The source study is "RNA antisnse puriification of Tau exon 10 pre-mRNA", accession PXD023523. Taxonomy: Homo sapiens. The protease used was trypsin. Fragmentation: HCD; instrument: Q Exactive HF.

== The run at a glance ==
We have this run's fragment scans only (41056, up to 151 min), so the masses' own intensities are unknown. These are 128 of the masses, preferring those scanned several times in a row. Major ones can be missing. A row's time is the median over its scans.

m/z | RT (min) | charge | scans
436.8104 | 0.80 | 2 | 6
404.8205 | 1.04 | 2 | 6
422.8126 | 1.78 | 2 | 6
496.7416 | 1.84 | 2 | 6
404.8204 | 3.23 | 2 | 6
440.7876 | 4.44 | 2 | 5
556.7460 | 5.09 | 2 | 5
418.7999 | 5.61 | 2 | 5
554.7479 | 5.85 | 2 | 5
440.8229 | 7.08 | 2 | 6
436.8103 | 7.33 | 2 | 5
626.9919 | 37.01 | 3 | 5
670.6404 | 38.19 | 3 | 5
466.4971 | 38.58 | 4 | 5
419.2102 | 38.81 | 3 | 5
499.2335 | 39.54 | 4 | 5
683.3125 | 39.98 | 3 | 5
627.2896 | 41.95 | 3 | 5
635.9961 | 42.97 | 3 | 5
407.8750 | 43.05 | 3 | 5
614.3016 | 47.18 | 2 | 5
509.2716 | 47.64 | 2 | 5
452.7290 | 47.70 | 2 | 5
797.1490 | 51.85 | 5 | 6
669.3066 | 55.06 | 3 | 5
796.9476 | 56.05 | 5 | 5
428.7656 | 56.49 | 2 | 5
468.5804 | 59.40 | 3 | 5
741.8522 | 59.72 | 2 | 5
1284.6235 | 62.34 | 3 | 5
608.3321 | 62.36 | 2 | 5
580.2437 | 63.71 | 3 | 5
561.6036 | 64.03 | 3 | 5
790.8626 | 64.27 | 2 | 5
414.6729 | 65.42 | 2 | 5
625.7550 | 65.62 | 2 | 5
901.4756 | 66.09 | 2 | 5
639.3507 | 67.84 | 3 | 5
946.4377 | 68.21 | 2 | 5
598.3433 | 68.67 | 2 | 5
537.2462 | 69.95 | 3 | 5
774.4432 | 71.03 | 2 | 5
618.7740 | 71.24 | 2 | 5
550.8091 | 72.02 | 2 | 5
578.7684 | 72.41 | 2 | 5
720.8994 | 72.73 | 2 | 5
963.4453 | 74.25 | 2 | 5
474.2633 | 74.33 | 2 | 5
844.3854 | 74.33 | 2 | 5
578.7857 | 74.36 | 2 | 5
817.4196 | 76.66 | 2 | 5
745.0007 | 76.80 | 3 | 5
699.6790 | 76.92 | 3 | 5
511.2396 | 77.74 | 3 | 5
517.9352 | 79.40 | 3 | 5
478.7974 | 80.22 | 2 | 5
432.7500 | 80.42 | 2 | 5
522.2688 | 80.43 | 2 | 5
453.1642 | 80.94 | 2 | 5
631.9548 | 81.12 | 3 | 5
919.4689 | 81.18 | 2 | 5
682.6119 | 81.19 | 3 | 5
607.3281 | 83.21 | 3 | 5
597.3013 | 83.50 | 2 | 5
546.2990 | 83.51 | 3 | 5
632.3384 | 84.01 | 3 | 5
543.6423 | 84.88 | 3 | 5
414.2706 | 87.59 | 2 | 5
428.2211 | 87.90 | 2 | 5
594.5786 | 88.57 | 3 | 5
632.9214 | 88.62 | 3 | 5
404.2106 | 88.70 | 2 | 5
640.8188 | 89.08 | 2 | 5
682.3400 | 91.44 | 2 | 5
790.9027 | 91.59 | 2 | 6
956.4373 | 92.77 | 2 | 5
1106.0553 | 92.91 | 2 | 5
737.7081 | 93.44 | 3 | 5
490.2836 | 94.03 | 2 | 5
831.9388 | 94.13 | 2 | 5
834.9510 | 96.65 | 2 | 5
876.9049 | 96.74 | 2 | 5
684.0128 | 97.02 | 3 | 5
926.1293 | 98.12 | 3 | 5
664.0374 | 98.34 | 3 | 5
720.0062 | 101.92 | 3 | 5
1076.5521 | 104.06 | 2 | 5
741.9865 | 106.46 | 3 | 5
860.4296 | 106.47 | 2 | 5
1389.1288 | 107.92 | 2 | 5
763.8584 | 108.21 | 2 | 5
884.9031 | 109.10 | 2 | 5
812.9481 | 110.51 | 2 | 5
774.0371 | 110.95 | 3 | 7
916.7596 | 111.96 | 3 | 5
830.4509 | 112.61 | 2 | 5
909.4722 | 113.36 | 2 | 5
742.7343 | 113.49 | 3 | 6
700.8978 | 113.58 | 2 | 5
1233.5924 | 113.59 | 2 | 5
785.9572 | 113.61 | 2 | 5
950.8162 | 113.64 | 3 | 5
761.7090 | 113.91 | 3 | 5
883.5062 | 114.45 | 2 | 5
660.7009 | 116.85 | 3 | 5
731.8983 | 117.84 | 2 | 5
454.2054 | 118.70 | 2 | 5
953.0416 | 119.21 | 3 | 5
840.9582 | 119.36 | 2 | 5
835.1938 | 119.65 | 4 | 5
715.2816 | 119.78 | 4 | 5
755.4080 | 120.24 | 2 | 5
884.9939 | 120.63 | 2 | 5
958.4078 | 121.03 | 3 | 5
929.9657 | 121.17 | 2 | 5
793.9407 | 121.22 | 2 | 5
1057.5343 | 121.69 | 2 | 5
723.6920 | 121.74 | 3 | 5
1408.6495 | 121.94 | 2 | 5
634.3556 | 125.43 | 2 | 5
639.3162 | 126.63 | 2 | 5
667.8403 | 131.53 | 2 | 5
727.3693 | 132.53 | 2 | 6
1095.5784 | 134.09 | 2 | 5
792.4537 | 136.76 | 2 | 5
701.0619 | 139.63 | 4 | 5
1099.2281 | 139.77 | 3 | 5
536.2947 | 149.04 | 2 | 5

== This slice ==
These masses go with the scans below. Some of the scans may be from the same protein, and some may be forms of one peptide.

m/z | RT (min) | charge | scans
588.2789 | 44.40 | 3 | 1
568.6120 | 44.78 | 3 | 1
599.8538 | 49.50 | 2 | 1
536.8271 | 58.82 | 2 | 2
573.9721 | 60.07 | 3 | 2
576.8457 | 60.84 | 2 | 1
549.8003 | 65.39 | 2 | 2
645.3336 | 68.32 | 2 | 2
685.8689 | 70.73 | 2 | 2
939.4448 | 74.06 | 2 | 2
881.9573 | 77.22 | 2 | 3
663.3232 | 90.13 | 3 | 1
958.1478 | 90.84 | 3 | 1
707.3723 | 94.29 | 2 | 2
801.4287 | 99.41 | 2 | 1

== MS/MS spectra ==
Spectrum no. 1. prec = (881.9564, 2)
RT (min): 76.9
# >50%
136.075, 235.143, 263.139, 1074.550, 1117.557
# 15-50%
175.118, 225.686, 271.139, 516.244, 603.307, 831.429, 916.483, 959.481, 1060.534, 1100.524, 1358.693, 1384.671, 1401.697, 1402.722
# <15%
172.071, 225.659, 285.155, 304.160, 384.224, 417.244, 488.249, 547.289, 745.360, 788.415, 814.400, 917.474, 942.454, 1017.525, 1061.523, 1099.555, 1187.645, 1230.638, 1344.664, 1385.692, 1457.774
Identified fragments: Imm-Y at 136.075; internal-GN at 172.071; y1 at 175.118; a2 at 235.143; b2 at 263.139; internal-VGN at 271.139; internal-GNL at 285.155; y2 at 304.160; internal-VGNL at 384.224; y3 at 417.244; b5-NH3 at 516.244; y5 at 603.307; y7-NH3 at 814.400; y7 at 831.429; y9-NH3 at 942.454; y9 at 959.481; y10 at 1060.534; y11-NH3 at 1100.524; y11 at 1117.557; y12 at 1230.638; y14-NH3 at 1384.671; y14 at 1401.697
Leading candidate: VYVGNLGTGAGK(carb)GELER
Assignment confidence: strong, 90%
Not ruled out: none

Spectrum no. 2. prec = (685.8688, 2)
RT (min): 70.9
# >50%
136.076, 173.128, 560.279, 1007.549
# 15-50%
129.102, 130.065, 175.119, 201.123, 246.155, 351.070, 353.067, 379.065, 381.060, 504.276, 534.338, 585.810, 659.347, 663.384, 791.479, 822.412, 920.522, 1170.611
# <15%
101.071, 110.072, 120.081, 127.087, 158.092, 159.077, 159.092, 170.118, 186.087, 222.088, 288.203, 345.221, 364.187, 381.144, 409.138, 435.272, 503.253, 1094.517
Identified fragments: Imm-F at 120.081; Imm-Y at 136.076; y1-NH3 at 158.092; a2 at 173.128; y1 at 175.119; b2 at 201.123; y2 at 288.203; b3 at 364.187; y3 at 435.272; y8^2+ at 504.276; y4 at 534.338; y9^2+ at 585.810; y5 at 663.384; y6 at 791.479; y7 at 920.522; y8 at 1007.549; y9 at 1170.611
Leading candidate: SLYSEKEVFIR
Assignment confidence: very strong, 99%
Not ruled out: none

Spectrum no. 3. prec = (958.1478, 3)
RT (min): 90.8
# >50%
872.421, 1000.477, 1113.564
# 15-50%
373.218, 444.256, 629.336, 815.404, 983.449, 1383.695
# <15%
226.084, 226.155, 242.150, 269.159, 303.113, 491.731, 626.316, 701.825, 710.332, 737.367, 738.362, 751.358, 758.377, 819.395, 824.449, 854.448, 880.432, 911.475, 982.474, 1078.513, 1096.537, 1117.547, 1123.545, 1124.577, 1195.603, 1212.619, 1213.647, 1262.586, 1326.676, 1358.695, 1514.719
Identified fragments: internal-PK at 226.155; b3 at 242.150; internal-MGN at 303.113; y3 at 373.218; y4 at 444.256; y6 at 629.336; y7 at 758.377; y8 at 815.404; b8 at 824.449; y9 at 872.421; b16^2+ at 880.432; y10-H2O at 982.474; y10-NH3 at 983.449; y10 at 1000.477; y11-NH3 at 1096.537; y11 at 1113.564; y12-NH3 at 1195.603; y12 at 1212.619; y13 at 1326.676; b12 at 1358.695; y14 at 1383.695; y15 at 1514.719
Leading candidate: AGIPKEEVK(carb)EAYMGNVLQGGEGQAPTR
Assignment confidence: weak, 45%
Not ruled out: AGIPK(carb)EEVKEAYMGNVLQGGEGQAPTR [weak, 45%]

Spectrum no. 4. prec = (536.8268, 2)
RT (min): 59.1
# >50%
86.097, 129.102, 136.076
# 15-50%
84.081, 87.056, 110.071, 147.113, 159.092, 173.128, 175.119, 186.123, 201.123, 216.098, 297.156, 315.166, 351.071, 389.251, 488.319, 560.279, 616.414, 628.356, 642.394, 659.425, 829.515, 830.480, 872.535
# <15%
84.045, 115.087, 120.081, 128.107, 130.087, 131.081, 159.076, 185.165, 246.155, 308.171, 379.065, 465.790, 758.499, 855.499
Identified fragments: Imm-L/I at 86.097; Imm-N at 87.056; a2 at 173.128; y1 at 175.119; b2 at 201.123; b3-H2O at 297.156; b3 at 315.166; y3 at 389.251; y4 at 488.319; y5-NH3 at 642.394; y5 at 659.425; y7-NH3 at 855.499; y7 at 872.535
Leading candidate: VTNVK(carb)VTLR
Assignment confidence: strong, 90%
Not ruled out: none

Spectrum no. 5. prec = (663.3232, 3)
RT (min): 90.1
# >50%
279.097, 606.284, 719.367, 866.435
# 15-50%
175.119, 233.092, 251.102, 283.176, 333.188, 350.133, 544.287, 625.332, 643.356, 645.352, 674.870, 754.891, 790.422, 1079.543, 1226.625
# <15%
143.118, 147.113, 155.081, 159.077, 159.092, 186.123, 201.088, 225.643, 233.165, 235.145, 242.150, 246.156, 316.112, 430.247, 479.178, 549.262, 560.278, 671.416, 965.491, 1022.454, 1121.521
Identified fragments: none
Leading candidate: not identified

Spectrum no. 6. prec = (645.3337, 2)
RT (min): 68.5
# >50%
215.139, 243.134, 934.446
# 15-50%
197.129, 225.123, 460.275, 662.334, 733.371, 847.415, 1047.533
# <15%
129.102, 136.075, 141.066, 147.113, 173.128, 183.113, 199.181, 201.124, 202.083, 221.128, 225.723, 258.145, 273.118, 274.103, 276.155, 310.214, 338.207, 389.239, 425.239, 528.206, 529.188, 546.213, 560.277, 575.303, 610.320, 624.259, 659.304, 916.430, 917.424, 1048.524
Identified fragments: y1-H2O at 129.102; y1 at 147.113; internal-IS-CO at 173.128; internal-IS-H2O at 183.113; internal-IS at 201.124; internal-SN at 202.083; a2 at 215.139; b2-H2O at 225.123; b2 at 243.134; y2-H2O at 258.145; internal-SNA at 273.118; internal-ASD at 274.103; y2 at 276.155; b3-H2O at 338.207; y3 at 389.239; b4-H2O at 425.239; y4 at 460.275; y5 at 575.303; b6-H2O at 610.320; y6 at 662.334; y7 at 733.371; y8 at 847.415; y9-H2O at 916.430; y9-NH3 at 917.424; y9 at 934.446; y10 at 1047.533
Leading candidate: ELISNASDALEK
Assignment confidence: very strong, 99%
Not ruled out: none

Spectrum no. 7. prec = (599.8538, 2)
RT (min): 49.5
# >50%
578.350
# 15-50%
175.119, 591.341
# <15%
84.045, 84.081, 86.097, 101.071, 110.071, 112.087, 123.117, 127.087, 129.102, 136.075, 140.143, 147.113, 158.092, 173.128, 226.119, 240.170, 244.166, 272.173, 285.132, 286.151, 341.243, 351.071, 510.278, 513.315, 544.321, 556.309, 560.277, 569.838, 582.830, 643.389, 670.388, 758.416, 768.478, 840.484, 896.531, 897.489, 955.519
Identified fragments: Imm-Q-NH3 at 84.045; Imm-L/I at 86.097; Imm-Q at 101.071; Imm-R-NH3 at 112.087; y1-NH3 at 158.092; y1 at 175.119; y2-NH3 at 286.151; y4 at 544.321; prec-NH3^2+ at 591.341; y5 at 643.389; y6 at 758.416; b6 at 768.478; b7 at 896.531; y7-NH3 at 897.489
Leading candidate: K(carb)LRDVLQQR
Assignment confidence: strong, 85%
Not ruled out: none

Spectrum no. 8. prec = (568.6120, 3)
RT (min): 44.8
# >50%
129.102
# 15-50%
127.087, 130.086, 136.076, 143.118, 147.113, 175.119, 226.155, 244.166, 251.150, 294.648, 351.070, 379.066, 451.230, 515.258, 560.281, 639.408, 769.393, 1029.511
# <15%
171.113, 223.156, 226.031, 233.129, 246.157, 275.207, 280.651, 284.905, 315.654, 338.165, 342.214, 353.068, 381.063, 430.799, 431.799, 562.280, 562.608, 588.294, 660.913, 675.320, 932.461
Identified fragments: y1-H2O at 129.102; y1-NH3 at 130.086; Imm-Y at 136.076; y1 at 147.113; a2 at 223.156; b2 at 251.150; y2 at 275.207; b5^2+ at 294.648; b6^2+ at 338.165; b4 at 451.230; y8^2+ at 515.258; prec-H2O^3+ at 562.608; b5 at 588.294; b6 at 675.320; y6 at 769.393; y7 at 932.461; y8 at 1029.511
Leading candidate: HLAEHSPYYEAMKK
Assignment confidence: very strong, 99%
Not ruled out: none

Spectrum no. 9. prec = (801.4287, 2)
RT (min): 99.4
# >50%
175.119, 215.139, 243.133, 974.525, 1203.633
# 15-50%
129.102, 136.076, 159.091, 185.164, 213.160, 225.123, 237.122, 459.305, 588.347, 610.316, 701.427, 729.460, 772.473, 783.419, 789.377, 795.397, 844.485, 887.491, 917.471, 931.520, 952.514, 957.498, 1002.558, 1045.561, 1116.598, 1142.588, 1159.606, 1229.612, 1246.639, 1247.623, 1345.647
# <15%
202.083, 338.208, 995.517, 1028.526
Against scan 6, this peptide measures about 312.19 Da heavier. Recurring here: scan 6's b2. Moved by the same mass: scan 6's y1 to 459.305 (y3 here), y2 to 588.347 (y4 here), y3 to 701.427 (y5 here), y4 to 772.473 (y6 here), y5 to 887.491 (y7 here).
Identified fragments: y1 at 175.119; internal-SN at 202.083; a2 at 215.139; b2-H2O at 225.123; b2 at 243.133; b3-H2O at 338.208; y3 at 459.305; y4 at 588.347; b6-H2O at 610.316; y5 at 701.427; y6 at 772.473; y7 at 887.491; y8-NH3 at 957.498; y8 at 974.525; y9 at 1045.561; y10-NH3 at 1142.588; y10 at 1159.606; y11-NH3 at 1229.612; y11 at 1246.639
Leading candidate: ELISNASDALEK(carb)LR
Assignment confidence: strong, 90%
Not ruled out: none

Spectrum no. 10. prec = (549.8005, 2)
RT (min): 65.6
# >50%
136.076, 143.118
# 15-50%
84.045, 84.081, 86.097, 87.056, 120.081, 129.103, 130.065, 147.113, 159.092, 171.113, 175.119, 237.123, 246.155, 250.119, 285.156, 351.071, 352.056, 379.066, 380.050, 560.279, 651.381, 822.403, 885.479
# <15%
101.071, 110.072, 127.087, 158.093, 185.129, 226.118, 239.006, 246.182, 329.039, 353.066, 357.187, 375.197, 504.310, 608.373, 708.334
Identified fragments: Imm-K-NH3 at 84.081; Imm-N at 87.056; Imm-F at 120.081; y1-H2O at 129.103; Imm-Y at 136.076; a2 at 143.118; y1 at 147.113; b2 at 171.113; y2 at 246.182; b3 at 285.156; y4 at 504.310; y5 at 651.381
Leading candidate: AVNYFSK(carb)VK
Assignment confidence: strong, 90%
Not ruled out: none

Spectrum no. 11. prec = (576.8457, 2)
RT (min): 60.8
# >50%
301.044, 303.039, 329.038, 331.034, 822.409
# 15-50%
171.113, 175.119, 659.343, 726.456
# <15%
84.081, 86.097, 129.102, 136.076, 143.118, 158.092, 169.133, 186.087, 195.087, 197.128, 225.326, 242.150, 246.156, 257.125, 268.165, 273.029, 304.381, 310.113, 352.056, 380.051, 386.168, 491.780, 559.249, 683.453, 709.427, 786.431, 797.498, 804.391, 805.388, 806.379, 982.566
Identified fragments: Imm-L/I at 86.097; a2 at 143.118; y1-NH3 at 158.092; b2 at 171.113; y1 at 175.119; b3 at 242.150; y6 at 726.456; y7 at 797.498
Leading candidate: VAANAPK(carb)GILR
Assignment confidence: very weak, 35%
Not ruled out: none

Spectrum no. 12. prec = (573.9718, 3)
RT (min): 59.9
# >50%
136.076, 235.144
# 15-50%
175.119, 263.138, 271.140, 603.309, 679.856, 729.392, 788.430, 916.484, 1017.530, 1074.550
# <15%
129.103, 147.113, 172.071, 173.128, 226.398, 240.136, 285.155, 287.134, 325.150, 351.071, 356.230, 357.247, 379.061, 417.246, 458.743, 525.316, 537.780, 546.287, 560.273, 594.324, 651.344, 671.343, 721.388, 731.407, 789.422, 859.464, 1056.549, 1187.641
Compared with scan 1, the neutral mass is about 43.00 Da lighter. The peaks in common include that scan's b2, y1, y3 and y5. Shifted by that mass: that scan's y7 to 788.430, y9 to 916.484, y10 to 1017.530, y11 to 1074.550, y12 to 1187.641.
Identified fragments: Imm-Y at 136.076; internal-GN at 172.071; y1 at 175.119; a2 at 235.144; b2 at 263.138; internal-VGN at 271.140; internal-GNL at 285.155; y2-NH3 at 287.134; y3 at 417.246; y9^2+ at 458.743; y11^2+ at 537.780; y4 at 546.287; y12^2+ at 594.324; y5 at 603.309; y13^2+ at 651.344; y14-NH3^2+ at 671.343; y14^2+ at 679.856; y15^2+ at 729.392; y6 at 731.407; y7 at 788.430; y8 at 859.464; y9 at 916.484; y10 at 1017.530; y11-H2O at 1056.549; y11 at 1074.550; y12 at 1187.641
Leading candidate: VYVGNLGTGAGKGELER
Assignment confidence: very strong, 99%
Not ruled out: none

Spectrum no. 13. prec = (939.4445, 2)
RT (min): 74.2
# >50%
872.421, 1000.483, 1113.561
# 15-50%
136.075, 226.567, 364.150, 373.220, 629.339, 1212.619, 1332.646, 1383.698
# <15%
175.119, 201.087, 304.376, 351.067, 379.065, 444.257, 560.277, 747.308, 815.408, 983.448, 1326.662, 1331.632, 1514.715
Identified fragments: Imm-Y at 136.075; y1 at 175.119; b2 at 201.087; b3 at 364.150; y3 at 373.220; y4 at 444.257; y6 at 629.339; b7-H2O at 747.308; y8 at 815.408; y9 at 872.421; y10-NH3 at 983.448; y10 at 1000.483; y11 at 1113.561; y12 at 1212.619; y13 at 1326.662; y14 at 1383.698
Leading candidate: EAYMGNVLQGGEGQAPTR
Assignment confidence: very strong, 99%
Not ruled out: none

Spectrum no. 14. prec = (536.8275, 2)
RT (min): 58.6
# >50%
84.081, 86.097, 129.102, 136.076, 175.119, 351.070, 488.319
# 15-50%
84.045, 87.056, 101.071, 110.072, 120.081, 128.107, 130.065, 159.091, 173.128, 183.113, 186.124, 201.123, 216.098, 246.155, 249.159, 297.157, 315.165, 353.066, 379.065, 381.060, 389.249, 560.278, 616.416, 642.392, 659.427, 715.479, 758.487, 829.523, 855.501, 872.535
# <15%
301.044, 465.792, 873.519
The same precursor as scan 4. Recurring here: that scan's b2, b3, y1, y3, y4, y5 and y7.
Identified fragments: Imm-L/I at 86.097; Imm-N at 87.056; a2 at 173.128; y1 at 175.119; b2-H2O at 183.113; b2 at 201.123; b3-H2O at 297.157; b3 at 315.165; y3 at 389.249; y4 at 488.319; y5-NH3 at 642.392; y5 at 659.427; y6 at 758.487; y7-NH3 at 855.501; y7 at 872.535
Leading candidate: VTNVK(carb)VTLR
Assignment confidence: strong, 90%
Not ruled out: none

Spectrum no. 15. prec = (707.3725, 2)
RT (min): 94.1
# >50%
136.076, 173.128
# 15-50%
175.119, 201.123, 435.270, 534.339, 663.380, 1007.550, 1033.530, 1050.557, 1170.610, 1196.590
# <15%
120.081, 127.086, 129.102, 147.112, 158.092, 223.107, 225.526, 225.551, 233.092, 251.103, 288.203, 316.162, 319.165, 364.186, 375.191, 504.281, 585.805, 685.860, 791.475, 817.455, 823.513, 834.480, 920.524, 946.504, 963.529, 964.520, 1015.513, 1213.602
Against scan 2, this peptide measures about 43.01 Da heavier. Shared peaks include scan 2's b2, b3, y1, y2, y3, y4 and y5. Moved by the same mass: that scan's y6 to 834.480, y7 to 963.529, y8 to 1050.557.
Identified fragments: Imm-F at 120.081; Imm-Y at 136.076; y1-NH3 at 158.092; a2 at 173.128; y1 at 175.119; b2 at 201.123; internal-YS-CO at 223.107; internal-YS-H2O at 233.092; internal-YS at 251.103; y2 at 288.203; b3 at 364.186; y3 at 435.270; y4 at 534.339; y5 at 663.380; y6-NH3 at 817.455; y6 at 834.480; y7-NH3 at 946.504; y7 at 963.529; y8-NH3 at 1033.530; y8 at 1050.557; y9-NH3 at 1196.590
Leading candidate: SLYSEK(carb)EVFIR
Assignment confidence: strong, 90%
Not ruled out: none

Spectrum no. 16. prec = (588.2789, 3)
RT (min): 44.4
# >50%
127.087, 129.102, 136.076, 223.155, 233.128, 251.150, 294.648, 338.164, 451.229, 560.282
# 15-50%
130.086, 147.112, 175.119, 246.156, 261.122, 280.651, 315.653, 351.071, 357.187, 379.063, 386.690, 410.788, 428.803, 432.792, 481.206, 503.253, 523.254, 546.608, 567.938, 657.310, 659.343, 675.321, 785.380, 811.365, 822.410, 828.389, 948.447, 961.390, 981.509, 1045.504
Relative to scan 8, this peptide measures about 59.00 Da heavier. Shared peaks include that scan's b2, b4, b5^2+, b6, b6^2+ and y1. Moved by the same mass: scan 8's y6 to 828.389.
Identified fragments: y1-H2O at 129.102; y1-NH3 at 130.086; Imm-Y at 136.076; y1 at 147.112; a2 at 223.155; y3^2+ at 233.128; b2 at 251.150; internal-PY at 261.122; b5^2+ at 294.648; b6^2+ at 338.164; b7^2+ at 386.690; b4 at 451.229; b6-H2O at 657.310; b6 at 675.321; y6-NH3 at 811.365; y6 at 828.389
Leading candidate: HLAEHSPYYEAM(ox)K(carb)K
Assignment confidence: strong, 85%
Not ruled out: none

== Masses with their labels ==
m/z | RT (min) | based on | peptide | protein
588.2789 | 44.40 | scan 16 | HLAEHSPYYEAM(ox)K(carb)K | TRAP1
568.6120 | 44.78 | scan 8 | HLAEHSPYYEAMKK | TRAP1
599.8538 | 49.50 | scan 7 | K(carb)LRDVLQQR | TRAP1
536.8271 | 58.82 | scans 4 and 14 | VTNVK(carb)VTLR | TRAP1
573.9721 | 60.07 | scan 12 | VYVGNLGTGAGKGELER | SRSF7
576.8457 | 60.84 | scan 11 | VAANAPK(carb)GILR (only a guess) | CLTC, if the peptide is right
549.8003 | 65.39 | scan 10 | AVNYFSK(carb)VK | CLTC
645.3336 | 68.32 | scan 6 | ELISNASDALEK | TRAP1
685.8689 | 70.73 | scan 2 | SLYSEKEVFIR | TRAP1
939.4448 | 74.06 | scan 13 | EAYMGNVLQGGEGQAPTR | ACAT1
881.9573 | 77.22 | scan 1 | VYVGNLGTGAGK(carb)GELER | SRSF7
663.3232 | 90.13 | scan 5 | unknown | -
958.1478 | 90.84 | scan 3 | AGIPKEEVK(carb)EAYMGNVLQGGEGQAPTR (site uncertain) | ACAT1
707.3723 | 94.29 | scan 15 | SLYSEK(carb)EVFIR | TRAP1
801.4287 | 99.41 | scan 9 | ELISNASDALEK(carb)LR | TRAP1

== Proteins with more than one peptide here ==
- Scans 2, 4, 6, 7, 8, 9, 14, 15 and 16: 6 peptides of Heat shock protein 75 kDa, mitochondrial (TRAP1, Q12931). These scans cover residues 104-128, 413-421, 506-519 and 594-602 of its 704 residues.
- Scans 3 and 13: 2 peptides of Acetyl-CoA acetyltransferase, mitochondrial (ACAT1, P24752). These scans cover residues 79-105 of its 427 residues.